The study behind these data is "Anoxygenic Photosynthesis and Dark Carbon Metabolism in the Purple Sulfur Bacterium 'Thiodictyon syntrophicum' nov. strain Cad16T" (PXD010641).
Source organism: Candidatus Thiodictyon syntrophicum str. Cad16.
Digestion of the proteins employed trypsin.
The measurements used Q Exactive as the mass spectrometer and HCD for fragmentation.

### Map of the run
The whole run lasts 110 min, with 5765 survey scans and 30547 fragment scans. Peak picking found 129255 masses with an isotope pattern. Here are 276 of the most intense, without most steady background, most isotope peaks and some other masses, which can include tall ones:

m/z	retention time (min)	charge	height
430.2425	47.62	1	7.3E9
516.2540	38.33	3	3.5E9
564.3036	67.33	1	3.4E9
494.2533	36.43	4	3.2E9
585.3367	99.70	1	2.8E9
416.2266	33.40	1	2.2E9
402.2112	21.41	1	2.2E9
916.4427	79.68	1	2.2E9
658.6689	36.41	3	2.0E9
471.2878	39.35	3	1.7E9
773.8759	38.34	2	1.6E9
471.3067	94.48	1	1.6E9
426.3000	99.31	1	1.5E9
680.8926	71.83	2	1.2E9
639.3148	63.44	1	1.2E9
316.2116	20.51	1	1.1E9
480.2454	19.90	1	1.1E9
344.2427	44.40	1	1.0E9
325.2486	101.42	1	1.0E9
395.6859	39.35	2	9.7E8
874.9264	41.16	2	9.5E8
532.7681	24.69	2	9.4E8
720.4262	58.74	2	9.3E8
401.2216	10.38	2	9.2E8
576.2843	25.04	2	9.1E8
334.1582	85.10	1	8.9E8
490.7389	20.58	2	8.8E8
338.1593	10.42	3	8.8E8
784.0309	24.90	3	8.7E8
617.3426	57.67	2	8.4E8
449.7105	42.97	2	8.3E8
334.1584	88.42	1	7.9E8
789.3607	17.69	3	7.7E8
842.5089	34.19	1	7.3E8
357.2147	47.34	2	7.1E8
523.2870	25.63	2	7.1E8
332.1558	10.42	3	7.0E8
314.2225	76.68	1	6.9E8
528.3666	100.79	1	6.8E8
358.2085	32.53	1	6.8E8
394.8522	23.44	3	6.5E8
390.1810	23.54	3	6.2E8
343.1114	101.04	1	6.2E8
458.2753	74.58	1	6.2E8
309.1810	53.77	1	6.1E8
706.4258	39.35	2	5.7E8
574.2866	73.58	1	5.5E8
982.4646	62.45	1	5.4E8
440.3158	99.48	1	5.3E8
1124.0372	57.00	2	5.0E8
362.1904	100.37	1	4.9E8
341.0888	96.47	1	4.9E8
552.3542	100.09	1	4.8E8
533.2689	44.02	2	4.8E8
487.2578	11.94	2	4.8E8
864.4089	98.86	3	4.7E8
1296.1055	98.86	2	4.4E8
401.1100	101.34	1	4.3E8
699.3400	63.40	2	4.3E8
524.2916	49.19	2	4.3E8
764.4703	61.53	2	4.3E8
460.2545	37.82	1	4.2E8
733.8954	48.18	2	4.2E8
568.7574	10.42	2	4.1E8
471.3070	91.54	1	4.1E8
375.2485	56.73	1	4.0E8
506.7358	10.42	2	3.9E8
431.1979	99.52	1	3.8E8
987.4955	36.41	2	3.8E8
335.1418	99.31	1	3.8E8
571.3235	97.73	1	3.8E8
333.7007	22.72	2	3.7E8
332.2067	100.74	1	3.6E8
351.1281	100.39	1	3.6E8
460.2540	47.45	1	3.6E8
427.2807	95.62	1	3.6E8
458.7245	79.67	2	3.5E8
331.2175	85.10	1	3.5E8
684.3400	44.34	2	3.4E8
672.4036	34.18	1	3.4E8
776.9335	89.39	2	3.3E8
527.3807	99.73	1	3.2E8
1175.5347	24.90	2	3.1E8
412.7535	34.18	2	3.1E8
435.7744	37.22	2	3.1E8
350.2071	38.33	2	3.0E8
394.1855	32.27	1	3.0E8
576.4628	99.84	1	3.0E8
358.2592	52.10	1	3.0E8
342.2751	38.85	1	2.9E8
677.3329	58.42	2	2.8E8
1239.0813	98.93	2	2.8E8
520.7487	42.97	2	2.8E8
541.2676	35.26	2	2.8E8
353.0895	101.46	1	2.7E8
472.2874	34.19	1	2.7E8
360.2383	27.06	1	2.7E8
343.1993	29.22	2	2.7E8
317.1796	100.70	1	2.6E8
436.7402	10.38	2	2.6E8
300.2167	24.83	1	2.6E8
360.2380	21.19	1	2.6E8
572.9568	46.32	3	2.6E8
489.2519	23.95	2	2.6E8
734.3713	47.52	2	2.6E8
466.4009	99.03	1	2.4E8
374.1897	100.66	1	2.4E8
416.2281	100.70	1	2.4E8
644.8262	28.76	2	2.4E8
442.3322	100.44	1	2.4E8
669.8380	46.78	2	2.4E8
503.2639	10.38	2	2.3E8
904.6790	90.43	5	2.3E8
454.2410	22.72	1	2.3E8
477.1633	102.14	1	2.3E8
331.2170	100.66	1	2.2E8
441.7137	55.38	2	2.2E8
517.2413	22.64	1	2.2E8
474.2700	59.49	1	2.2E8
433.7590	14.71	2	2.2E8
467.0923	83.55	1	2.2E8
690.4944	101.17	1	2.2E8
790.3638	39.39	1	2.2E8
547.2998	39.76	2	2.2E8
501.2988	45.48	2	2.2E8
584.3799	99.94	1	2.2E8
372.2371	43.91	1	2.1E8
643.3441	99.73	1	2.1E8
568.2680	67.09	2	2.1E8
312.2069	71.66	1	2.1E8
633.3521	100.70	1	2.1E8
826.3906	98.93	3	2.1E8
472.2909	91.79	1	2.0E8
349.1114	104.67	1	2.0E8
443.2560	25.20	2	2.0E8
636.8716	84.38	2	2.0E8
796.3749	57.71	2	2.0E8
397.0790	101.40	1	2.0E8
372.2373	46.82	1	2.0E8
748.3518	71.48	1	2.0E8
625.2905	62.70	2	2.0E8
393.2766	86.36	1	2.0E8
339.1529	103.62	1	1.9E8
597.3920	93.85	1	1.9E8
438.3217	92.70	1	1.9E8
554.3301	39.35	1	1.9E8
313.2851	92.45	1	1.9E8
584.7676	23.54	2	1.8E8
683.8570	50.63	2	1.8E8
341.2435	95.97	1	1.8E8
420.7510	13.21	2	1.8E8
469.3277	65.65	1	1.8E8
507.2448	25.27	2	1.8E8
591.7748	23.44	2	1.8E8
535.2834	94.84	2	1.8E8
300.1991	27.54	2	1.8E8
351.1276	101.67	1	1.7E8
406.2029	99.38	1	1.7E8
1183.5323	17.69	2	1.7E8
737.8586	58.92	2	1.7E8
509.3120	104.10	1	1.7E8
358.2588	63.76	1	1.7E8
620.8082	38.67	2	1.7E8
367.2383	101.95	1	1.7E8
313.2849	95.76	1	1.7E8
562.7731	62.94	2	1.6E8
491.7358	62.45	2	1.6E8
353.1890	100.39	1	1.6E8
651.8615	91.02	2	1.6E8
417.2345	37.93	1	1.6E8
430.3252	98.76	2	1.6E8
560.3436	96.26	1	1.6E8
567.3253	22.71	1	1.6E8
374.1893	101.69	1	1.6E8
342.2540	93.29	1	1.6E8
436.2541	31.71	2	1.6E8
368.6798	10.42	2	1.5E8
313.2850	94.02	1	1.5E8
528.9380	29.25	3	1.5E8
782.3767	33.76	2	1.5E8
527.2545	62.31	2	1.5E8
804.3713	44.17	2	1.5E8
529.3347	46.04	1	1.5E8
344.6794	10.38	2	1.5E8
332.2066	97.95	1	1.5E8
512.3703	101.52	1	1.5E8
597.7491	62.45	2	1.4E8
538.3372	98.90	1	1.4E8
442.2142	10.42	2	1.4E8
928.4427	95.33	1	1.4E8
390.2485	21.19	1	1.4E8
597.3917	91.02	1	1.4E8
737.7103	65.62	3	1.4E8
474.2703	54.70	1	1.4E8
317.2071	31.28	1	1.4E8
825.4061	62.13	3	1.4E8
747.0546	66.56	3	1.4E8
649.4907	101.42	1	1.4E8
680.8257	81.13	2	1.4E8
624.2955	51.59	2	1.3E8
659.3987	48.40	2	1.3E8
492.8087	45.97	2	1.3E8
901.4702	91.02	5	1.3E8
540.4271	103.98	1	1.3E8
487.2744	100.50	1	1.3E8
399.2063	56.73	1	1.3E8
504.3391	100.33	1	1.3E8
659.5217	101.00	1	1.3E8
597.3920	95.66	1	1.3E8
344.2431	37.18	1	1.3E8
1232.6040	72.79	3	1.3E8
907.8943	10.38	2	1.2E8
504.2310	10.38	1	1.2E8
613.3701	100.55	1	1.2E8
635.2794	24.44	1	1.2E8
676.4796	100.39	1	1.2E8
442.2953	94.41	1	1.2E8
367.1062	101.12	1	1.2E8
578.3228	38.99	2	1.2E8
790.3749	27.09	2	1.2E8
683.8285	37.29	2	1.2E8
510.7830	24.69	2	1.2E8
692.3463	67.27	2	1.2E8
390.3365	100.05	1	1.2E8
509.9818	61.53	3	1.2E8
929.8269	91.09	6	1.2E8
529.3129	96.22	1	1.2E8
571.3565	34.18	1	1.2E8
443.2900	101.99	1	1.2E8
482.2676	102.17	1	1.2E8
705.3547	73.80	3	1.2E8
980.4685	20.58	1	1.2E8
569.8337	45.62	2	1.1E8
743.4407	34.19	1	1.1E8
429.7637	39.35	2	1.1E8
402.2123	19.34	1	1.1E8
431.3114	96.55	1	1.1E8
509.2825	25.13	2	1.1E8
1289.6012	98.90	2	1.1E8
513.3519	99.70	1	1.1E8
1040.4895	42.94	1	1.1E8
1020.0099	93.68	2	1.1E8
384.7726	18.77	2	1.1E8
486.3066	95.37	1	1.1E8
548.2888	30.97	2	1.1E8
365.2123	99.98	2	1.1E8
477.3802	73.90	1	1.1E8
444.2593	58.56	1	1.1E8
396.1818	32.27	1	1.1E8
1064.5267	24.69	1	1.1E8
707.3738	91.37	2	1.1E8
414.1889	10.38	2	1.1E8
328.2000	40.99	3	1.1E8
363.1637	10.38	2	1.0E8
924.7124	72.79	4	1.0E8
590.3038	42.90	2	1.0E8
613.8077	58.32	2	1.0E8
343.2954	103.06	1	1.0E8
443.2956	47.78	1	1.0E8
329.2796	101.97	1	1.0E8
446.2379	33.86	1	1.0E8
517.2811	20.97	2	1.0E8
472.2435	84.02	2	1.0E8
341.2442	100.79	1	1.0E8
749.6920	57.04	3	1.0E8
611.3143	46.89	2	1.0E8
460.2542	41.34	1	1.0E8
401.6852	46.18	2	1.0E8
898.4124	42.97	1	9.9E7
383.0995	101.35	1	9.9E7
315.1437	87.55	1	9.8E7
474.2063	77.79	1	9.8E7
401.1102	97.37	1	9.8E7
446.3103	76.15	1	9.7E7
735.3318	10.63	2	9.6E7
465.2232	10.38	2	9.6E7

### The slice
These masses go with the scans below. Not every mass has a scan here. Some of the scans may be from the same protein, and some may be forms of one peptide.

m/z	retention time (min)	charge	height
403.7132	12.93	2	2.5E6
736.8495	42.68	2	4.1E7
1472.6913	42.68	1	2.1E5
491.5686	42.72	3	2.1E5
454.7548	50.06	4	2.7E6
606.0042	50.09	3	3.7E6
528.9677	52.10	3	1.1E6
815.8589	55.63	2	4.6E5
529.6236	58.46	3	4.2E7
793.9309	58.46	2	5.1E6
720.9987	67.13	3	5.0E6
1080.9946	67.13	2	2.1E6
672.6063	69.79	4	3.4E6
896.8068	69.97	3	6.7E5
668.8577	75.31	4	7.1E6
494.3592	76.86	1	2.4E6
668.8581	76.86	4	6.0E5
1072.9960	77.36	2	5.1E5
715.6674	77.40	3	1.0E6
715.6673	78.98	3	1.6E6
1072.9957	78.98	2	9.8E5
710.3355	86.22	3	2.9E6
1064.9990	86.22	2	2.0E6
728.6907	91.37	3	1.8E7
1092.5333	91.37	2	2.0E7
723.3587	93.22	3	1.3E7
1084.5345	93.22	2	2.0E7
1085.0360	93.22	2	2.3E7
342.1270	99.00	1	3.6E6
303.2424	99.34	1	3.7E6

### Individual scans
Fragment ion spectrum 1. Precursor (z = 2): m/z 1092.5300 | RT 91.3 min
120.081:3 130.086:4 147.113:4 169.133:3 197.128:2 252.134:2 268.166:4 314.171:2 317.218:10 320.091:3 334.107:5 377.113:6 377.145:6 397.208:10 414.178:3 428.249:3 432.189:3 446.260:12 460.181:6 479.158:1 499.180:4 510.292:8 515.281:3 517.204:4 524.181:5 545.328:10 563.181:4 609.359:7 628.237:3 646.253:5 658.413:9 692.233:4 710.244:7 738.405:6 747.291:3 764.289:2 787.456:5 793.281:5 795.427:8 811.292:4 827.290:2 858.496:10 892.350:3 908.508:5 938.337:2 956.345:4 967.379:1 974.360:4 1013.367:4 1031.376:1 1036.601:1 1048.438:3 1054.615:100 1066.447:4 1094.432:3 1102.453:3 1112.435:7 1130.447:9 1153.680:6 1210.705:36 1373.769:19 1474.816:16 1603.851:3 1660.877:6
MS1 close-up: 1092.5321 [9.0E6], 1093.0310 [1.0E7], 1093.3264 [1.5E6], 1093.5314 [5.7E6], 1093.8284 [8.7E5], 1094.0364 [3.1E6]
Assignment: FGGDM[Oxidation]GETYGVPVAEIVEGIK (high, 99%)
Protein: Fructose-1,6-bisphosphate aldolase (THSYN_04835, A0A2K8U429, Candidatus Thiodictyon)
Peak labels: 147.113: y1; 317.218: y3; 446.260: y4; 545.328: y5; 658.413: y6; 787.456: y7; 858.496: y8; 1054.615: y10; 1153.680: y11; 1210.705: y12; 1373.769: y13; 1474.816: y14; 1603.851: y15; 1660.877: y16; 377.145: b4; 524.181: b5; 710.244: b7; 811.292: b8; 974.360: b9; 1031.376: b10; 1130.447: b11; 130.086: y1-NH3; 428.249: y4-H2O; 1036.601: y10-H2O; 460.181: b5-CH4SO; 517.204: b6-CH4SO; 692.233: b7-H2O; 747.291: b8-CH4SO; 793.281: b8-H2O; 956.345: b9-H2O; 967.379: b10-CH4SO; 1013.367: b10-H2O; 1066.447: b11-CH4SO; 1112.435: b11-H2O; 1102.453: a11; 169.133: internal VP-CO; 197.128: internal VP; 268.166: internal PVA; 314.171: internal AEI; 320.091: internal GDM[Oxidation]; 334.107: internal M[Oxidation]GE; 377.113: internal GGDM[Oxidation]; 397.208: internal PVAE; 510.292: internal PVAEI; 609.359: internal PVAEIV; 120.081: immonium F

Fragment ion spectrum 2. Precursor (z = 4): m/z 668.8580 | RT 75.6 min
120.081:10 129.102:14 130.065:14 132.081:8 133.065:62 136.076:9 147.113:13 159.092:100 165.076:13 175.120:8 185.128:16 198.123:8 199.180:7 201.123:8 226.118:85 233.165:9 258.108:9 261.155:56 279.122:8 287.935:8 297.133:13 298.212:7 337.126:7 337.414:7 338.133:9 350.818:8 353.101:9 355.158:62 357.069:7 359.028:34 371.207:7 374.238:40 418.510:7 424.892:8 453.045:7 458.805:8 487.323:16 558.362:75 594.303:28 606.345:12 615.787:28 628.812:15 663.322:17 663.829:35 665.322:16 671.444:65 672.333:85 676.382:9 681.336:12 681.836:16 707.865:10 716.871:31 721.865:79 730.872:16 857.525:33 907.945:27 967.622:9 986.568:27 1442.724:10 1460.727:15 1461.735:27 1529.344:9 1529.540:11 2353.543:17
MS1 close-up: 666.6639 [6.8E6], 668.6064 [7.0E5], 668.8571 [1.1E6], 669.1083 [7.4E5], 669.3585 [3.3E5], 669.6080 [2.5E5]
Assignment: IPNTHLVMHGSSSVPQEWLAIINK via the M+1 peak (high, 99%)
Protein: Fructose-1,6-bisphosphate aldolase (THSYN_04835, A0A2K8U429, Candidatus Thiodictyon)
Peak labels: 147.113: y1; 261.155: y2; 374.238: y3; 487.323: y4; 558.362: y5; 671.444: y6; 857.525: y7; 986.568: y8; 606.345: y10++; 676.382: b6; 594.303: b11++; 681.336: b13++; 1460.727: b14; 730.872: b14++; 907.945: b17++; 129.102: y1-H2O; 628.812: b12-H2O++; 672.333: b13-H2O++; 1442.724: b14-H2O; 721.865: b14-H2O++; 185.128: internal LA; 198.123: internal PQ-CO; 226.118: internal PQ; 258.108: internal QE; 298.212: internal LAI; 355.158: internal PQE; 371.207: internal WLA; 159.092: immonium W; 681.836: b13++ isotope; 1461.735: b14 isotope

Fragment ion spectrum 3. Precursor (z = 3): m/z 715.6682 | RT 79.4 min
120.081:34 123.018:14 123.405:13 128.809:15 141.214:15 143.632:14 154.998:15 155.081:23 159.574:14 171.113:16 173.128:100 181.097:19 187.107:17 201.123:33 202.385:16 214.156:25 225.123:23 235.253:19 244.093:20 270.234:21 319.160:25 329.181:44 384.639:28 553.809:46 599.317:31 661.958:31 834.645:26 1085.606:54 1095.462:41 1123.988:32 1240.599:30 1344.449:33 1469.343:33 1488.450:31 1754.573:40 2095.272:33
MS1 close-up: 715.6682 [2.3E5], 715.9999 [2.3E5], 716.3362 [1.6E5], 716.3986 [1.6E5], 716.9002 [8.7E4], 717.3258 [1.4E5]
Assignment: SIQLGFSSVMM[Oxidation]DGSLQEDGK (low, 60%)
Protein: Fructose-1,6-bisphosphate aldolase (THSYN_04835, A0A2K8U429, Candidatus Thiodictyon), if the peptide is right
Peak labels: 319.160: y3; 1095.462: y10; 201.123: b2; 329.181: b3; 187.107: y2-NH3; 173.128: a2; 120.081: immonium F

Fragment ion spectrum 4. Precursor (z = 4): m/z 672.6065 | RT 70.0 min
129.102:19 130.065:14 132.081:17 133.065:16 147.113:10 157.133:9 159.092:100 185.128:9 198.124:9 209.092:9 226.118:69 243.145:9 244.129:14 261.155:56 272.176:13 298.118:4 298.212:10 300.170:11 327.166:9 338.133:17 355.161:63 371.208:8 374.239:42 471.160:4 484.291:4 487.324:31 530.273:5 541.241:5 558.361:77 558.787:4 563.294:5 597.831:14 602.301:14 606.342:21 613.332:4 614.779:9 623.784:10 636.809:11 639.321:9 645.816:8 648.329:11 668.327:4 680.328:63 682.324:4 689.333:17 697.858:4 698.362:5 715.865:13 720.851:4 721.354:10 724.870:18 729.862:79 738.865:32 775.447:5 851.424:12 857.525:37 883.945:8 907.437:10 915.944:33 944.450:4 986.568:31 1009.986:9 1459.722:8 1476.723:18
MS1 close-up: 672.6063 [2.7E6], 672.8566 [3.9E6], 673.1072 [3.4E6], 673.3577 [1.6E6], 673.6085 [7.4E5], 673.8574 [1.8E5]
Assignment: IPNTHLVM[Oxidation]HGSSSVPQEWLAIINK (high, 99%)
Protein: Fructose-1,6-bisphosphate aldolase (THSYN_04835, A0A2K8U429, Candidatus Thiodictyon)
Peak labels: 147.113: y1; 261.155: y2; 374.239: y3; 487.324: y4; 558.361: y5; 857.525: y7; 986.568: y8; 606.342: y10++; 563.294: b5; 775.447: b7; 530.273: b9++; 558.787: b10++; 602.301: b11++; 645.816: b12++; 689.333: b13++; 1476.723: b14; 738.865: b14++; 851.424: b16++; 915.944: b17++; 129.102: y1-H2O; 243.145: y2-H2O; 244.129: y2-NH3; 597.831: y10-NH3++; 636.809: b12-H2O++; 680.328: b13-H2O++; 729.862: b14-H2O++; 907.437: b17-NH3++; 157.133: internal LA-CO; 185.128: internal LA; 198.124: internal PQ-CO; 226.118: internal PQ; 272.176: internal WL-CO; 298.212: internal LAI; 300.170: internal WL; 355.161: internal PQE; 371.208: internal WLA; 484.291: internal WLAI; 541.241: internal PQEW; 159.092: immonium W

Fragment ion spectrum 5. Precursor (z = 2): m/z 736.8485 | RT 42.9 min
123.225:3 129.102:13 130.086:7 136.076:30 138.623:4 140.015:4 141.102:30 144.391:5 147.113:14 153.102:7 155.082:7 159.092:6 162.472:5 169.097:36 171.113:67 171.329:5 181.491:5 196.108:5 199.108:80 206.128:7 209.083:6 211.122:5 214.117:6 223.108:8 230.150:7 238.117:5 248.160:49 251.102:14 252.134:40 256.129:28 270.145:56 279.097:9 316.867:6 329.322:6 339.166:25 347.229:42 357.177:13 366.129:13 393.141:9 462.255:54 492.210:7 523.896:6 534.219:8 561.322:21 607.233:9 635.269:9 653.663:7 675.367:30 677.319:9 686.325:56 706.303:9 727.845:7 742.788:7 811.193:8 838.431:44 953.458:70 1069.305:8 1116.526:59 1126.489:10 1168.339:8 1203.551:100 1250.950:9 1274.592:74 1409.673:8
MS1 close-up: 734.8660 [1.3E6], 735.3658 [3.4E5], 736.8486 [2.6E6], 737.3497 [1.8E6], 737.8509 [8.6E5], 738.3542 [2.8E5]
Assignment: TPASYDYNVDVTK (high, 99%)
Protein: Fructose-1,6-bisphosphate aldolase (THSYN_04835, A0A2K8U429, Candidatus Thiodictyon)
Peak labels: 147.113: y1; 248.160: y2; 347.229: y3; 462.255: y4; 561.322: y5; 675.367: y6; 838.431: y7; 953.458: y8; 1116.526: y9; 1203.551: y10; 1274.592: y11; 686.325: y12++; 199.108: b2; 270.145: b3; 357.177: b4; 635.269: b6; 129.102: y1-H2O; 130.086: y1-NH3; 230.150: y2-H2O; 677.319: y12-H2O++; 252.134: b3-H2O; 339.166: b4-H2O; 171.113: a2; 727.845: parent-H2O++; 141.102: internal PA-CO; 169.097: internal PA; 214.117: internal NV; 223.108: internal SY-CO; 238.117: internal PAS-H2O; 251.102: internal SY; 256.129: internal PAS; 279.097: internal YD; 366.129: internal SYD; 393.141: internal DYN; 492.210: internal DYNV; 534.219: internal PASYD; 136.076: immonium Y

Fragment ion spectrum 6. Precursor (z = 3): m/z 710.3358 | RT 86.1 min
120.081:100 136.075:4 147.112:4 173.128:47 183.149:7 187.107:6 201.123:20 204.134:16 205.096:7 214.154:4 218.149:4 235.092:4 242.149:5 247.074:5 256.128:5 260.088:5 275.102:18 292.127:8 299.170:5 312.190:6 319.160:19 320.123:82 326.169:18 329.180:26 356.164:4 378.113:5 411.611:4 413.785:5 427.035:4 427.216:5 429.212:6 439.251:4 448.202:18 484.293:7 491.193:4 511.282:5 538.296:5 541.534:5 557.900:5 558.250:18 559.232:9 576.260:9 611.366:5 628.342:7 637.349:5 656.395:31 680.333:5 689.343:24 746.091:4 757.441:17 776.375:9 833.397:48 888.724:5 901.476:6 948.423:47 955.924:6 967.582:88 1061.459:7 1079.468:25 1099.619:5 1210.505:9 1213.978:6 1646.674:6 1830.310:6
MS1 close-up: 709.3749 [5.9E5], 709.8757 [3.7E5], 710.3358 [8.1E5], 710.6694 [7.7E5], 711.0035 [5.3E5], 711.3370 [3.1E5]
Assignment: SIQLGFSSVMMDGSLQEDGK (high, 99%)
Protein: Fructose-1,6-bisphosphate aldolase (THSYN_04835, A0A2K8U429, Candidatus Thiodictyon)
Peak labels: 147.112: y1; 204.134: y2; 319.160: y3; 448.202: y4; 576.260: y5; 689.343: y6; 776.375: y7; 833.397: y8; 948.423: y9; 1079.468: y10; 1210.505: y11; 201.123: b2; 329.180: b3; 187.107: y2-NH3; 558.250: y5-H2O; 559.232: y5-NH3; 1061.459: y10-H2O; 955.924: y18-H2O++; 628.342: b6-H2O; 901.476: b9-H2O; 173.128: a2; 205.096: internal GF; 214.154: internal IQ-CO; 242.149: internal IQ; 247.074: internal MD; 260.088: internal DGS; 292.127: internal GFS; 299.170: internal QLG; 378.113: internal MMD; 120.081: immonium F

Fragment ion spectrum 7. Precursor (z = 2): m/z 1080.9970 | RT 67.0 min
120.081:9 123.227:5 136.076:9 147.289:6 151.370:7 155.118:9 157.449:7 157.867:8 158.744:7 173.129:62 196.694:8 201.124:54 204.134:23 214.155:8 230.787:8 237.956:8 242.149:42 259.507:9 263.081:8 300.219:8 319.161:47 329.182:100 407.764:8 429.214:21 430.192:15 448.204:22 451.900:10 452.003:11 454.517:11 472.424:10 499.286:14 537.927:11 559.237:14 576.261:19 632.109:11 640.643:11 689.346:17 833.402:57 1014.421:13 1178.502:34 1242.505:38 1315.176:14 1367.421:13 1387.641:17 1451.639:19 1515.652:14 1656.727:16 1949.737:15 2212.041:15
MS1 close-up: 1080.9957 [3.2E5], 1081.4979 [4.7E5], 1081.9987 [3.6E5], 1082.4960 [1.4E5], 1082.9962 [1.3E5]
Compared with scan 6, this peptide measures about 31.99 Da heavier. The peaks in common include that scan's b2, b3, y2, y3, y4, y5, y6 and y8. Shifted by that mass: scan 6's y11 to 1242.505.
Assignment: SIQLGFSSVM[Oxidation]M[Oxidation]DGSLQEDGK (high, 99%)
Protein: Fructose-1,6-bisphosphate aldolase (THSYN_04835, A0A2K8U429, Candidatus Thiodictyon)
Peak labels: 204.134: y2; 319.161: y3; 448.204: y4; 576.261: y5; 689.346: y6; 833.402: y8; 1242.505: y11; 201.124: b2; 329.182: b3; 499.286: b5; 430.192: y4-H2O; 559.237: y5-NH3; 1178.502: y11-CH4SO; 1451.639: y14-CH4SO; 173.129: a2; 214.155: internal IQ-CO; 242.149: internal IQ; 120.081: immonium F

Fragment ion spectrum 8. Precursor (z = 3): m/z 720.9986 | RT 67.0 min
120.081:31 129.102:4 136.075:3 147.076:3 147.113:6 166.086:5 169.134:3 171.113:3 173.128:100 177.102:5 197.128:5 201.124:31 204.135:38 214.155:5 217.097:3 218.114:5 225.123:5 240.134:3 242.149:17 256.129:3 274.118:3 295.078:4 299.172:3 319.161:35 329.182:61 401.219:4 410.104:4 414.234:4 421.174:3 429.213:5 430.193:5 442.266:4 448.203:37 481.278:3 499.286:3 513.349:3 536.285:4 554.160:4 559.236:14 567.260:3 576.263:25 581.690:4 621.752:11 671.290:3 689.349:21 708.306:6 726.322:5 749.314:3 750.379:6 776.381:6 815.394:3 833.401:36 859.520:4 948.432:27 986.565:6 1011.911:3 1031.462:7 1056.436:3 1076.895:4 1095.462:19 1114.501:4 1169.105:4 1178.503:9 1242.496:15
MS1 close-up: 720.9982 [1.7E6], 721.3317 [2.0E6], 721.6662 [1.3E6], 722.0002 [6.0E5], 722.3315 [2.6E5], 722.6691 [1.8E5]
The same neutral mass as scan 7, in a different charge state and at about the same time. Shared peaks include scan 7's b5, y2, y3, y4, y5, y6, y8 and y11.
Assignment: SIQLGFSSVM[Oxidation]M[Oxidation]DGSLQEDGK (high, 99%)
Protein: Fructose-1,6-bisphosphate aldolase (THSYN_04835, A0A2K8U429, Candidatus Thiodictyon)
Peak labels: 147.113: y1; 204.135: y2; 319.161: y3; 448.203: y4; 576.263: y5; 689.349: y6; 776.381: y7; 833.401: y8; 948.432: y9; 1095.462: y10; 1242.496: y11; 621.752: y11++; 671.290: y12++; 201.124: b2; 329.182: b3; 442.266: b4; 499.286: b5; 129.102: y1-H2O; 430.193: y4-H2O; 559.236: y5-NH3; 815.394: y8-H2O; 1031.462: y10-CH4SO; 1178.503: y11-CH4SO; 749.314: y14-H2O++; 481.278: b5-H2O; 173.128: a2; 171.113: internal LG; 214.155: internal IQ-CO; 242.149: internal IQ; 295.078: internal M[Oxidation]M[Oxidation]; 299.172: internal QLG; 410.104: internal M[Oxidation]M[Oxidation]D; 421.174: internal SSVM[Oxidation]; 120.081: immonium F

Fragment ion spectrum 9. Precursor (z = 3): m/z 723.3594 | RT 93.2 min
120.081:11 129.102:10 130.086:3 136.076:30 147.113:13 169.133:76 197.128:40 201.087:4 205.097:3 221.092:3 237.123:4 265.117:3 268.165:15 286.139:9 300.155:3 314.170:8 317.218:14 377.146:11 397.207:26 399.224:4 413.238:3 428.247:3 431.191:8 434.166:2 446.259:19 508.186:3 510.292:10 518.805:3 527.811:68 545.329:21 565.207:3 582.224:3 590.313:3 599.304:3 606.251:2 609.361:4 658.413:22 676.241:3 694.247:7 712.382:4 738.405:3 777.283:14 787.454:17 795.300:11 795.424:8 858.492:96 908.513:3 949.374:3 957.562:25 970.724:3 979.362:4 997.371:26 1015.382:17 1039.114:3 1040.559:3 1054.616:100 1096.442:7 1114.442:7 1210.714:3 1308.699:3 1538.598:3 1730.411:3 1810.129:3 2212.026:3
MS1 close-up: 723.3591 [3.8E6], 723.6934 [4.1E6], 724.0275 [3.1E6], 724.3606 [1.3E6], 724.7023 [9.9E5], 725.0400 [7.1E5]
Relative to scan 1, the neutral mass is about 15.99 Da lighter. The peaks in common include scan 1's y3, y4, y5, y6, y7, y8, y10 and y12. Shifted by that mass: that scan's b5 to 508.186, b7 to 694.247, b8 to 795.300, b10 to 1015.382, b11 to 1114.442.
Assignment: FGGDMGETYGVPVAEIVEGIK (high, 99%)
Protein: Fructose-1,6-bisphosphate aldolase (THSYN_04835, A0A2K8U429, Candidatus Thiodictyon)
Peak labels: 147.113: y1; 317.218: y3; 446.259: y4; 545.329: y5; 658.413: y6; 787.454: y7; 858.492: y8; 957.562: y9; 1054.616: y10; 527.811: y10++; 1210.714: y12; 205.097: b2; 377.146: b4; 508.186: b5; 565.207: b6; 694.247: b7; 795.300: b8; 1015.382: b10; 1114.442: b11; 129.102: y1-H2O; 130.086: y1-NH3; 428.247: y4-H2O; 518.805: y10-H2O++; 676.241: b7-H2O; 777.283: b8-H2O; 997.371: b10-H2O; 1096.442: b11-H2O; 169.133: internal VP-CO; 197.128: internal VP; 201.087: internal AE; 221.092: internal YG; 237.123: internal TY-CO; 265.117: internal TY; 268.165: internal PVA; 286.139: internal VEG; 300.155: internal VAE; 314.170: internal AEI; 397.207: internal PVAE; 399.224: internal IVEG; 413.238: internal VAEI; 510.292: internal PVAEI; 609.361: internal PVAEIV; 120.081: immonium F; 136.076: immonium Y

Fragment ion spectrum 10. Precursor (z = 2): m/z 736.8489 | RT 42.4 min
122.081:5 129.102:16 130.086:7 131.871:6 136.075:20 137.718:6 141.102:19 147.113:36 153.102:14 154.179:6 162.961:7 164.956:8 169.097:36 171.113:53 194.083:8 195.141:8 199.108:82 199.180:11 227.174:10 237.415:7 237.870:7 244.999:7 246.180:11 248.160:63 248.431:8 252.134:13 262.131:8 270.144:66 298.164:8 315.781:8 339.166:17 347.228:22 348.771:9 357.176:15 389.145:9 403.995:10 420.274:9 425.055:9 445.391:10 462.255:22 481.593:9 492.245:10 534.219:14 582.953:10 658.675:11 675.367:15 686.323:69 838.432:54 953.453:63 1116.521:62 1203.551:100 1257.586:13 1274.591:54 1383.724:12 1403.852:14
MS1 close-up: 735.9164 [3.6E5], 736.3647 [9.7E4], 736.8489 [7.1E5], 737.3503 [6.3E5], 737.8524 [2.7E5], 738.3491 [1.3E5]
Same precursor as scan 5. Recurring here: that scan's y4, y6, y7, y8, y9, y10, y11 and y12++.
Assignment: TPASYDYNVDVTK (high, 99%)
Protein: Fructose-1,6-bisphosphate aldolase (THSYN_04835, A0A2K8U429, Candidatus Thiodictyon)
Peak labels: 147.113: y1; 248.160: y2; 347.228: y3; 462.255: y4; 675.367: y6; 838.432: y7; 953.453: y8; 1116.521: y9; 1203.551: y10; 1274.591: y11; 686.323: y12++; 199.108: b2; 270.144: b3; 357.176: b4; 129.102: y1-H2O; 130.086: y1-NH3; 252.134: b3-H2O; 339.166: b4-H2O; 171.113: a2; 141.102: internal PA-CO; 169.097: internal PA; 534.219: internal PASYD; 136.075: immonium Y

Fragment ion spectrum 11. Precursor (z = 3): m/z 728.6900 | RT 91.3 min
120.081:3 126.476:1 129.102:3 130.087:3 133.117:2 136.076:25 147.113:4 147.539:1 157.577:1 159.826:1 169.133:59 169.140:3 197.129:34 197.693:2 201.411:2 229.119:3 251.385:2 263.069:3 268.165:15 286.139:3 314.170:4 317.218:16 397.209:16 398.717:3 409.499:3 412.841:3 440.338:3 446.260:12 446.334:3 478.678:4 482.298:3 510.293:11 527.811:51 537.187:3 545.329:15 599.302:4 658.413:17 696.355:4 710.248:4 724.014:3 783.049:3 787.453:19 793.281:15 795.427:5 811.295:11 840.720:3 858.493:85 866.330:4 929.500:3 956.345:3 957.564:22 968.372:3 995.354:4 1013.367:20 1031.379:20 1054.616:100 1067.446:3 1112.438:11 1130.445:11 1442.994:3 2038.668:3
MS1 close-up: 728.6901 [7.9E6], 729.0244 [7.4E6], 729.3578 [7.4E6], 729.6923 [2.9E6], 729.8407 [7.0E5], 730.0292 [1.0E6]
The same neutral mass as scan 1, at another charge and at about the same time. Shared peaks include that scan's y1, y3, y4, y5, y6, y7, y8 and y10.
Assignment: FGGDM[Oxidation]GETYGVPVAEIVEGIK (high, 99%)
Protein: Fructose-1,6-bisphosphate aldolase (THSYN_04835, A0A2K8U429, Candidatus Thiodictyon)
Peak labels: 147.113: y1; 317.218: y3; 446.260: y4; 545.329: y5; 658.413: y6; 787.453: y7; 858.493: y8; 957.564: y9; 1054.616: y10; 527.811: y10++; 710.248: b7; 811.295: b8; 1031.379: b10; 1130.445: b11; 129.102: y1-H2O; 130.087: y1-NH3; 793.281: b8-H2O; 956.345: b9-H2O; 1013.367: b10-H2O; 1112.438: b11-H2O; 169.133: internal VP-CO; 197.129: internal VP; 229.119: internal VE; 263.069: internal DM[Oxidation]; 268.165: internal PVA; 286.139: internal VEG; 314.170: internal AEI; 397.209: internal PVAE; 510.293: internal PVAEI; 120.081: immonium F; 136.076: immonium Y

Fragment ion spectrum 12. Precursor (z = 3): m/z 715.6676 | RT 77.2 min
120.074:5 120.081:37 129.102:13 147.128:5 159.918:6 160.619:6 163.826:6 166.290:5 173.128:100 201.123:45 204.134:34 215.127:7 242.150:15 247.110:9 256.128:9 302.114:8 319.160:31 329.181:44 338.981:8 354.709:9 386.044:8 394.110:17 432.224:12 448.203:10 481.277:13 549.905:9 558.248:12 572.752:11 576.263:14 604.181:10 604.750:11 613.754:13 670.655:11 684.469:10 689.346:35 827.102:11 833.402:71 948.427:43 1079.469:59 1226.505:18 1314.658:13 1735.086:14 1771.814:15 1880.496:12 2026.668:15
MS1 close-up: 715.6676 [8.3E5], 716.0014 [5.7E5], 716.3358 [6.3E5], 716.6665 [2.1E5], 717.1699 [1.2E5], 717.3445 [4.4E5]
Against scan 8, the neutral mass is about 15.99 Da lighter. The peaks in common include scan 8's b3, y2, y3, y4, y5, y6, y8 and y9. Shifted by that mass, divided by the ion's charge: that scan's y10 to 1079.469, y11 to 1226.505, y11++ to 613.754.
Assignment: SIQLGFSSVM[Oxidation]MDGSLQEDGK (fairly high, 95%)
Protein: Fructose-1,6-bisphosphate aldolase (THSYN_04835, A0A2K8U429, Candidatus Thiodictyon)
Peak labels: 204.134: y2; 319.160: y3; 448.203: y4; 576.263: y5; 689.346: y6; 833.402: y8; 948.427: y9; 1079.469: y10; 1226.505: y11; 613.754: y11++; 201.123: b2; 329.181: b3; 129.102: y1-H2O; 558.248: y5-H2O; 604.750: y11-H2O++; 481.277: b5-H2O; 173.128: a2; 242.150: internal IQ; 247.110: internal VM[Oxidation]; 394.110: internal M[Oxidation]MD; 120.081: immonium F

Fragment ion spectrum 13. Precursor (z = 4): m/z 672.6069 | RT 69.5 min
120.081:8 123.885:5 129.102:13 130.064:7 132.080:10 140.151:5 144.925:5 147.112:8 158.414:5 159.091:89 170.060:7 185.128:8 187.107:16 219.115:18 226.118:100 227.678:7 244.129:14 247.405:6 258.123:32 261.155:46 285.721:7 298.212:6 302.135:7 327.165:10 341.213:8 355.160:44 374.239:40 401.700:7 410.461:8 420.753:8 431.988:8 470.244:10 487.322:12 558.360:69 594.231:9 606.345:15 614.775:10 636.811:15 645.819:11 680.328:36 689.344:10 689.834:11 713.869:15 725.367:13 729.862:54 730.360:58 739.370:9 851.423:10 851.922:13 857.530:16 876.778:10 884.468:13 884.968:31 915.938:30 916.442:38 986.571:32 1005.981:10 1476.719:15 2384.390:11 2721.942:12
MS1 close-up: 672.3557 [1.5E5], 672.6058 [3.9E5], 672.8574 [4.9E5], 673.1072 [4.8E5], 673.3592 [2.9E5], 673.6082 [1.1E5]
Same precursor as scan 4. Recurring here: scan 4's y1, y2, y3, y4, y5, y7, y8 and y10++.
Assignment: IPNTHLVM[Oxidation]HGSSSVPQEWLAIINK (fairly high, 90%)
Protein: Fructose-1,6-bisphosphate aldolase (THSYN_04835, A0A2K8U429, Candidatus Thiodictyon)
Peak labels: 147.112: y1; 261.155: y2; 374.239: y3; 487.322: y4; 558.360: y5; 857.530: y7; 986.571: y8; 606.345: y10++; 645.819: b12++; 689.344: b13++; 1476.719: b14; 851.423: b16++; 915.938: b17++; 129.102: y1-H2O; 244.129: y2-NH3; 420.753: y7-NH3++; 636.811: b12-H2O++; 680.328: b13-H2O++; 729.862: b14-H2O++; 730.360: b14-NH3++; 185.128: internal LA; 187.107: internal SV; 226.118: internal PQ; 298.212: internal LAI; 355.160: internal PQE; 159.091: immonium W; 851.922: b16++ isotope; 916.442: b17++ isotope

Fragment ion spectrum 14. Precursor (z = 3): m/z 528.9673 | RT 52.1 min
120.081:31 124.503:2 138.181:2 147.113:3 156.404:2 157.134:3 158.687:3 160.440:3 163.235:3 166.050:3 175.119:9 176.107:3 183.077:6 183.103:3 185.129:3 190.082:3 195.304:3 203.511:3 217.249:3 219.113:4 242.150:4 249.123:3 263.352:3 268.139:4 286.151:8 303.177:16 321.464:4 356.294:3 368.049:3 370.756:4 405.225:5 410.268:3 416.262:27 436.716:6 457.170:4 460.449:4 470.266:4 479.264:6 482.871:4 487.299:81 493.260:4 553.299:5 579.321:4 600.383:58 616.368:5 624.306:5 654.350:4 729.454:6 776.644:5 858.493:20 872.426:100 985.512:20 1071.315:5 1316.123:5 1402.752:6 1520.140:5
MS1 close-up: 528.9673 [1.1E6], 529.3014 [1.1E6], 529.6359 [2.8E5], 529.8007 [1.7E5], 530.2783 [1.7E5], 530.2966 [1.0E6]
Assignment: FTRPPTGDILAIQR (high, 99%)
Protein: Fructose-1,6-bisphosphate aldolase (THSYN_04835, A0A2K8U429, Candidatus Thiodictyon)
Peak labels: 175.119: y1; 303.177: y2; 416.262: y3; 487.299: y4; 600.383: y5; 249.123: b2; 405.225: b3; 872.426: b8; 436.716: b8++; 985.512: b9; 493.260: b9++; 286.151: y2-NH3; 470.266: y4-NH3; 157.134: internal LA-CO; 185.129: internal LA; 242.150: internal IQ; 120.081: immonium F

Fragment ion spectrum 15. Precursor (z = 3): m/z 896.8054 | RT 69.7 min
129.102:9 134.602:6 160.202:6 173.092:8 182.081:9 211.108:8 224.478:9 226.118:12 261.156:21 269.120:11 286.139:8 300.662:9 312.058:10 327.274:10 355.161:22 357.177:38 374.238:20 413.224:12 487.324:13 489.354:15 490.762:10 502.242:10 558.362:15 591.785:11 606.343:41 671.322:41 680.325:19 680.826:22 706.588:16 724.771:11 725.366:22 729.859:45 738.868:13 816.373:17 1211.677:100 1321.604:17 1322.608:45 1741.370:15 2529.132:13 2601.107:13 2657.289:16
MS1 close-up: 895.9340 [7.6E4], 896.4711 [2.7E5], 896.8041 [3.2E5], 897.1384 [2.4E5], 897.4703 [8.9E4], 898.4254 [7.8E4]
Assignment: IPNTHLVM[Oxidation]HGSSSVPQEWLAIINK via the M+1 peak (low, 60%)
Protein: Fructose-1,6-bisphosphate aldolase (THSYN_04835, A0A2K8U429, Candidatus Thiodictyon), if the peptide is right
Peak labels: 261.156: y2; 374.238: y3; 487.324: y4; 558.362: y5; 1211.677: y10; 606.343: y10++; 738.868: b14++; 129.102: y1-H2O; 680.325: b13-H2O++; 680.826: b13-NH3++; 729.859: b14-H2O++; 226.118: internal PQ; 355.161: internal PQE; 725.366: internal PQEWLA

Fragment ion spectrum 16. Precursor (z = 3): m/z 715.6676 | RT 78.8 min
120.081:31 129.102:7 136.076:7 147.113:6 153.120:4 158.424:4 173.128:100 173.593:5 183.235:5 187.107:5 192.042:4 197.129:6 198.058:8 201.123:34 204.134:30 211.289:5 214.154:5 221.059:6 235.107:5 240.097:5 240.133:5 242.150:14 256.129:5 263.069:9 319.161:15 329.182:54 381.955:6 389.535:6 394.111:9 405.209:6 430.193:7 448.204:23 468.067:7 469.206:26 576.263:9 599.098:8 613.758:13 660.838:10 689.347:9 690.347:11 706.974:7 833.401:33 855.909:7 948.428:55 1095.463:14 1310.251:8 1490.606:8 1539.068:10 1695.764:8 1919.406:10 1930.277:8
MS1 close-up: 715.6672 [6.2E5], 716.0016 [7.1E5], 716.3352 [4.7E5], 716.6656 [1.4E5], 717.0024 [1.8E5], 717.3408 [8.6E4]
The same precursor as scan 12, but 2 min later. A modification may sit on another residue here, which would move the fragments between the two sites. Shared peaks include scan 12's y2, y3, y4, y5, y6, y8, y9 and y11++.
Assignment: SIQLGFSSVMM[Oxidation]DGSLQEDGK (fairly high, 95%)
Protein: Fructose-1,6-bisphosphate aldolase (THSYN_04835, A0A2K8U429, Candidatus Thiodictyon)
Peak labels: 147.113: y1; 204.134: y2; 319.161: y3; 448.204: y4; 576.263: y5; 689.347: y6; 833.401: y8; 948.428: y9; 1095.463: y10; 613.758: y11++; 201.123: b2; 329.182: b3; 129.102: y1-H2O; 187.107: y2-NH3; 430.193: y4-H2O; 173.128: a2; 214.154: internal IQ-CO; 235.107: internal FS; 242.150: internal IQ; 263.069: internal M[Oxidation]D; 394.111: internal MM[Oxidation]D; 120.081: immonium F

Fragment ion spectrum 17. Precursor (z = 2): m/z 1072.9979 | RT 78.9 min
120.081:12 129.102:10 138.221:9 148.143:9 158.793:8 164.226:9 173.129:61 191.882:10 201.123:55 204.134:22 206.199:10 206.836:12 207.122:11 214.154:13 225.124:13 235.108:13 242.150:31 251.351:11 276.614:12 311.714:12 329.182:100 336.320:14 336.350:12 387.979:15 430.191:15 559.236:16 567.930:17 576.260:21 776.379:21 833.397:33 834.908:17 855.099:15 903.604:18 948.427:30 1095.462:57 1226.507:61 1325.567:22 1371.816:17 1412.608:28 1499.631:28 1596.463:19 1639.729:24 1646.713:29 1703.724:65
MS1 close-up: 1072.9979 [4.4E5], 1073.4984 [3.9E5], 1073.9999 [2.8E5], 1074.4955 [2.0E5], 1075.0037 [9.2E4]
The same neutral mass as scan 12, in a different charge state, but 2 min later. A modification may sit on another residue here, which would move the fragments between the two sites. Recurring here: that scan's b2, b3, y2, y5, y8, y9 and y11.
Assignment: SIQLGFSSVMM[Oxidation]DGSLQEDGK (fairly high, 95%)
Protein: Fructose-1,6-bisphosphate aldolase (THSYN_04835, A0A2K8U429, Candidatus Thiodictyon)
Peak labels: 204.134: y2; 576.260: y5; 776.379: y7; 833.397: y8; 948.427: y9; 1095.462: y10; 1226.507: y11; 1325.567: y12; 1412.608: y13; 1499.631: y14; 1646.713: y15; 1703.724: y16; 201.123: b2; 329.182: b3; 129.102: y1-H2O; 430.191: y4-H2O; 559.236: y5-NH3; 1639.729: y16-CH4SO; 173.129: a2; 214.154: internal IQ-CO; 235.108: internal FS; 242.150: internal IQ; 120.081: immonium F

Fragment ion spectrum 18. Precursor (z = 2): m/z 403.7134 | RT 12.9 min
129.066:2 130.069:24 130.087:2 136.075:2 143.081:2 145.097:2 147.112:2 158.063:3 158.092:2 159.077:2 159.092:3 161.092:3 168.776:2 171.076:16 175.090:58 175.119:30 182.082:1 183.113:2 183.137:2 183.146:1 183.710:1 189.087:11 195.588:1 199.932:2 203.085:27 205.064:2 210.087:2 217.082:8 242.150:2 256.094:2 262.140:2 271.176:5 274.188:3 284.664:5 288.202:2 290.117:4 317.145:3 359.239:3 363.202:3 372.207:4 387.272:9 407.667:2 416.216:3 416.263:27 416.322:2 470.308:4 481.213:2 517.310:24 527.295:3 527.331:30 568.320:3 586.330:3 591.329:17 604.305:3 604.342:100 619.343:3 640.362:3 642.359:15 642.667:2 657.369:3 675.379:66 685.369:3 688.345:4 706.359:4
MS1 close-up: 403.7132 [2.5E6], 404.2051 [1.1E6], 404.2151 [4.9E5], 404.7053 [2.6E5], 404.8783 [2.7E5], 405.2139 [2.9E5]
Assignment: MASTGAIR (high, 99%)
Protein: Fructose-1,6-bisphosphate aldolase (THSYN_04835, A0A2K8U429, Candidatus Thiodictyon)
Peak labels: 175.119: y1; 288.202: y2; 359.239: y3; 416.263: y4; 517.310: y5; 604.342: y6; 675.379: y7; 203.085: b2; 290.117: b3; 158.092: y1-NH3; 271.176: y2-NH3; 586.330: y6-H2O; 657.369: y7-H2O; 175.090: a2; 129.066: internal GA; 159.077: internal AS; 161.092: internal ST-CO; 171.076: internal ST-H2O; 189.087: internal ST; 242.150: internal GAI; 317.145: internal ASTG

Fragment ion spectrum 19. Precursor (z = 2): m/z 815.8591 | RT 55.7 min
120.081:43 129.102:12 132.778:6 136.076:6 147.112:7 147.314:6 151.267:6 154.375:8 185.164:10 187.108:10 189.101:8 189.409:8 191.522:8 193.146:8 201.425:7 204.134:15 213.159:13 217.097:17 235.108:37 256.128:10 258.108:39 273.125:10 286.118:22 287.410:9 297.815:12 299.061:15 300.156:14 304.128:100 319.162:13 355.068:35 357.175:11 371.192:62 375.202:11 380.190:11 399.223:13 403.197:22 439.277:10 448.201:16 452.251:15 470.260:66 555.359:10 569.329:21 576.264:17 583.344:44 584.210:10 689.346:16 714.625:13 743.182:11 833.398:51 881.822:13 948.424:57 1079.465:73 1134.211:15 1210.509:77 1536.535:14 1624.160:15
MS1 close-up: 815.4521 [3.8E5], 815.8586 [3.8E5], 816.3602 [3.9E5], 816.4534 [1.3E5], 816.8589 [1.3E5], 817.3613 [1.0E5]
Against scan 6, the neutral mass is about 498.28 Da lighter. The peaks in common include that scan's y3, y4, y5, y6, y8, y9, y10 and y11.
Assignment: FSSVMMDGSLQEDGK (high, 99%)
Protein: Fructose-1,6-bisphosphate aldolase (THSYN_04835, A0A2K8U429, Candidatus Thiodictyon)
Peak labels: 147.112: y1; 204.134: y2; 319.162: y3; 448.201: y4; 576.264: y5; 689.346: y6; 833.398: y8; 948.424: y9; 1079.465: y10; 1210.509: y11; 235.108: b2; 129.102: y1-H2O; 187.108: y2-NH3; 217.097: b2-H2O; 304.128: b3-H2O; 403.197: b4-H2O; 258.108: internal QE; 371.192: internal LQE; 120.081: immonium F

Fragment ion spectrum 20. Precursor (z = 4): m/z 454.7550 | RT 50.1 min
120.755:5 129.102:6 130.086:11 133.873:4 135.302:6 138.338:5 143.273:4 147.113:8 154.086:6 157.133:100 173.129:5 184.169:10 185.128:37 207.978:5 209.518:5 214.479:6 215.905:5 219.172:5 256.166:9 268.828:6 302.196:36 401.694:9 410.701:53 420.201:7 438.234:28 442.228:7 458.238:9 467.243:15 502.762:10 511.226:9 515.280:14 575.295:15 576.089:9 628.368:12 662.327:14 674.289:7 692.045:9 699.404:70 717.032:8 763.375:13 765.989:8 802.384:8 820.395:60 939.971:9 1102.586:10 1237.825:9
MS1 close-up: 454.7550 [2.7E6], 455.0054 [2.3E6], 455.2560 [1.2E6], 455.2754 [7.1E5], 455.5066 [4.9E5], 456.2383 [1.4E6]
Assignment: TKVDALAIAIGTSHGAYK (high, 99%)
Protein: Fructose-1,6-bisphosphate aldolase (THSYN_04835, A0A2K8U429, Candidatus Thiodictyon)
Peak labels: 147.113: y1; 438.234: y4; 575.295: y5; 662.327: y6; 763.375: y7; 820.395: y8; 410.701: y8++; 467.243: y9++; 502.762: y10++; 515.280: b5; 628.368: b6; 699.404: b7; 129.102: y1-H2O; 130.086: y1-NH3; 802.384: y8-H2O; 401.694: y8-H2O++; 458.238: y9-H2O++; 157.133: internal AL-CO; 185.128: internal AL; 256.166: internal ALA

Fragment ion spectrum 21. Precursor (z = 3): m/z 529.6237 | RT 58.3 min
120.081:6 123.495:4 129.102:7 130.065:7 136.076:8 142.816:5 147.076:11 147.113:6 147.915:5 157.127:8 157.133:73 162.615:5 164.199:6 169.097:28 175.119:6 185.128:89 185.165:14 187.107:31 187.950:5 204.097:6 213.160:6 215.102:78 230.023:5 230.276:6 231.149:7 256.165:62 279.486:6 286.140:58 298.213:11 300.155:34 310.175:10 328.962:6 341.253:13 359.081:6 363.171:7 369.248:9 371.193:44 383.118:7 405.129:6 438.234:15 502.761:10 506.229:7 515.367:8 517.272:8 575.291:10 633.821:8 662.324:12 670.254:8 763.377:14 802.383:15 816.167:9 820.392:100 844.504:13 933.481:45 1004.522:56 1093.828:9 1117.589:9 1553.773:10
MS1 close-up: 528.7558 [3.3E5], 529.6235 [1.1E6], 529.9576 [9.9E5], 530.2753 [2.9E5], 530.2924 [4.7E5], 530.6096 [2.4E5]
Against scan 20, the neutral mass is about 229.14 Da lighter. Shared peaks include that scan's y1, y4, y5, y6, y7, y8 and y10++. Moved by the same mass: that scan's b5 to 286.140 (b3 here).
Assignment: VDALAIAIGTSHGAYK (high, 99%)
Protein: Fructose-1,6-bisphosphate aldolase (THSYN_04835, A0A2K8U429, Candidatus Thiodictyon)
Peak labels: 147.113: y1; 310.175: y2; 438.234: y4; 575.291: y5; 662.324: y6; 763.377: y7; 820.392: y8; 933.481: y9; 1004.522: y10; 502.761: y10++; 1117.589: y11; 215.102: b2; 286.140: b3; 129.102: y1-H2O; 147.076: y2-NH3++; 802.383: y8-H2O; 187.107: a2; 157.133: internal AL-CO; 185.128: internal AL; 256.165: internal ALA; 298.213: internal LAI; 300.155: internal DAL; 369.248: internal ALAI; 371.193: internal DALA; 136.076: immonium Y

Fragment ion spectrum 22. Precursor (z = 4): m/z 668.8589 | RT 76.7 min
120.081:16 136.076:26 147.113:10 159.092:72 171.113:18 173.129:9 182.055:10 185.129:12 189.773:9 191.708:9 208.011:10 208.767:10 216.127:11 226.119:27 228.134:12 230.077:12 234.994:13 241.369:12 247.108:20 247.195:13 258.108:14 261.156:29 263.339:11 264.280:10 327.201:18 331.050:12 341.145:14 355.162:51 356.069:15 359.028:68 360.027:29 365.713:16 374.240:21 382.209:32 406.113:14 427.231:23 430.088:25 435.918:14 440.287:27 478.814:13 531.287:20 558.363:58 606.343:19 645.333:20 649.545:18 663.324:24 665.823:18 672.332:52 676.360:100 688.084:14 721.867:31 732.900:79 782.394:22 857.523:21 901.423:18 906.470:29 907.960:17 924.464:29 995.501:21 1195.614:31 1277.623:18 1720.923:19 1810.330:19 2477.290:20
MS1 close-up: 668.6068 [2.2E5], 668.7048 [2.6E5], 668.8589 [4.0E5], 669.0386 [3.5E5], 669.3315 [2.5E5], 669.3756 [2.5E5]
Assignment: IPNTHLVMHGSSSVPQEWLAIINK via the M+1 peak (fairly high, 90%)
Protein: Fructose-1,6-bisphosphate aldolase (THSYN_04835, A0A2K8U429, Candidatus Thiodictyon)
Peak labels: 147.113: y1; 261.156: y2; 374.240: y3; 558.363: y5; 857.523: y7; 606.343: y10++; 672.332: b13-H2O++; 721.867: b14-H2O++; 355.162: internal PQE; 159.092: immonium W

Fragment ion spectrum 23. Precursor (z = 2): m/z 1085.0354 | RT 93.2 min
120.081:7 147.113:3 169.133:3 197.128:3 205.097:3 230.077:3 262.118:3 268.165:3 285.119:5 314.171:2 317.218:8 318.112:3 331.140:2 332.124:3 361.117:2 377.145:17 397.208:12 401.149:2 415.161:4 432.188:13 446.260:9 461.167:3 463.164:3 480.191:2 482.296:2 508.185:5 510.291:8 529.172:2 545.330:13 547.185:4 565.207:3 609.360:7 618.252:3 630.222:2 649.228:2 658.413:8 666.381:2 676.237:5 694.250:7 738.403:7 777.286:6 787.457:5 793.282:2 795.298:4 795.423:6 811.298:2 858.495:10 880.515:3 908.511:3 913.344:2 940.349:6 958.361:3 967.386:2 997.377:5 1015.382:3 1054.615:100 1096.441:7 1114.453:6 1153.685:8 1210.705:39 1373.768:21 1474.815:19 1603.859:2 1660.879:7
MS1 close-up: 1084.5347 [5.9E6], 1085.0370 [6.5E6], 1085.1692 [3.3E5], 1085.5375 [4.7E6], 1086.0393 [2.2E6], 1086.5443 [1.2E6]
Assignment: FGGDMGETYGVPVAEIVEGIK via the M+1 peak (high, 99%)
Protein: Fructose-1,6-bisphosphate aldolase (THSYN_04835, A0A2K8U429, Candidatus Thiodictyon)
Peak labels: 147.113: y1; 317.218: y3; 446.260: y4; 545.330: y5; 658.413: y6; 787.457: y7; 858.495: y8; 1054.615: y10; 1153.685: y11; 1210.705: y12; 1373.768: y13; 1474.815: y14; 1603.859: y15; 1660.879: y16; 205.097: b2; 262.118: b3; 377.145: b4; 508.185: b5; 565.207: b6; 694.250: b7; 795.298: b8; 958.361: b9; 1015.382: b10; 1114.453: b11; 676.237: b7-H2O; 777.286: b8-H2O; 940.349: b9-H2O; 997.377: b10-H2O; 1096.441: b11-H2O; 480.191: a5; 169.133: internal VP-CO; 197.128: internal VP; 230.077: internal GGD; 268.165: internal PVA; 314.171: internal AEI; 318.112: internal MGE; 361.117: internal GGDM; 397.208: internal PVAE; 510.291: internal PVAEI; 609.360: internal PVAEIV; 120.081: immonium F

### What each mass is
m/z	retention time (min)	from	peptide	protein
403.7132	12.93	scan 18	MASTGAIR	Fructose-1,6-bisphosphate aldolase (A0A2K8U429)
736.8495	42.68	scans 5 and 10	TPASYDYNVDVTK	Fructose-1,6-bisphosphate aldolase (A0A2K8U429)
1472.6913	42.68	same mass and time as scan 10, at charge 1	TPASYDYNVDVTK	Fructose-1,6-bisphosphate aldolase (A0A2K8U429)
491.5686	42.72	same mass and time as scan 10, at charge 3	TPASYDYNVDVTK	Fructose-1,6-bisphosphate aldolase (A0A2K8U429)
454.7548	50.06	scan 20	TKVDALAIAIGTSHGAYK	Fructose-1,6-bisphosphate aldolase (A0A2K8U429)
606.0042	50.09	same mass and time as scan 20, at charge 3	TKVDALAIAIGTSHGAYK	Fructose-1,6-bisphosphate aldolase (A0A2K8U429)
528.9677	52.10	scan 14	FTRPPTGDILAIQR	Fructose-1,6-bisphosphate aldolase (A0A2K8U429)
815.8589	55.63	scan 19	FSSVMMDGSLQEDGK	Fructose-1,6-bisphosphate aldolase (A0A2K8U429)
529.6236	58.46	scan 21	VDALAIAIGTSHGAYK	Fructose-1,6-bisphosphate aldolase (A0A2K8U429)
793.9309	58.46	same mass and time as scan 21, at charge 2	VDALAIAIGTSHGAYK	Fructose-1,6-bisphosphate aldolase (A0A2K8U429)
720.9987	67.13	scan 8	SIQLGFSSVM[Oxidation]M[Oxidation]DGSLQEDGK	Fructose-1,6-bisphosphate aldolase (A0A2K8U429)
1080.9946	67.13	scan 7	SIQLGFSSVM[Oxidation]M[Oxidation]DGSLQEDGK	Fructose-1,6-bisphosphate aldolase (A0A2K8U429)
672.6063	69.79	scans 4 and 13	IPNTHLVM[Oxidation]HGSSSVPQEWLAIINK	Fructose-1,6-bisphosphate aldolase (A0A2K8U429)
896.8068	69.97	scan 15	IPNTHLVM[Oxidation]HGSSSVPQEWLAIINK via the M+1 peak (uncertain)	Fructose-1,6-bisphosphate aldolase (A0A2K8U429), if the peptide is right
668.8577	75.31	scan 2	IPNTHLVMHGSSSVPQEWLAIINK via the M+1 peak	Fructose-1,6-bisphosphate aldolase (A0A2K8U429)
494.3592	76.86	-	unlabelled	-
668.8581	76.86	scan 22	IPNTHLVMHGSSSVPQEWLAIINK via the M+1 peak	Fructose-1,6-bisphosphate aldolase (A0A2K8U429)
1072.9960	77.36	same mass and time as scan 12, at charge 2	SIQLGFSSVM[Oxidation]MDGSLQEDGK	Fructose-1,6-bisphosphate aldolase (A0A2K8U429)
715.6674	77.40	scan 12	SIQLGFSSVM[Oxidation]MDGSLQEDGK	Fructose-1,6-bisphosphate aldolase (A0A2K8U429)
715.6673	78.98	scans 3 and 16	SIQLGFSSVMM[Oxidation]DGSLQEDGK	Fructose-1,6-bisphosphate aldolase (A0A2K8U429)
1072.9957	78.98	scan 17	SIQLGFSSVMM[Oxidation]DGSLQEDGK	Fructose-1,6-bisphosphate aldolase (A0A2K8U429)
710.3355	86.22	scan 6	SIQLGFSSVMMDGSLQEDGK	Fructose-1,6-bisphosphate aldolase (A0A2K8U429)
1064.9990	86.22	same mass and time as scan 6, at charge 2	SIQLGFSSVMMDGSLQEDGK	Fructose-1,6-bisphosphate aldolase (A0A2K8U429)
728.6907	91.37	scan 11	FGGDM[Oxidation]GETYGVPVAEIVEGIK	Fructose-1,6-bisphosphate aldolase (A0A2K8U429)
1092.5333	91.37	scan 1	FGGDM[Oxidation]GETYGVPVAEIVEGIK	Fructose-1,6-bisphosphate aldolase (A0A2K8U429)
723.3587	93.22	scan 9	FGGDMGETYGVPVAEIVEGIK	Fructose-1,6-bisphosphate aldolase (A0A2K8U429)
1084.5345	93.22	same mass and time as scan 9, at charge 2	FGGDMGETYGVPVAEIVEGIK	Fructose-1,6-bisphosphate aldolase (A0A2K8U429)
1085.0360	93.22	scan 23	FGGDMGETYGVPVAEIVEGIK via the M+1 peak	Fructose-1,6-bisphosphate aldolase (A0A2K8U429)
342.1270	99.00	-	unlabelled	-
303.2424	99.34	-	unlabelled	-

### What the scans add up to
- Scans 1, 2, 4, 5, 6, 7, 8, 9, 10, 11, 12, 13, 14, 16, 17, 18, 19, 20, 21, 22 and 23: 9 peptides of Fructose-1,6-bisphosphate aldolase (THSYN_04835, A0A2K8U429, Candidatus Thiodictyon). These scans cover residues 94-126, 185-216, 224-268 and 282-289 of its 354 residues. Scans 3 and 15 may belong here too.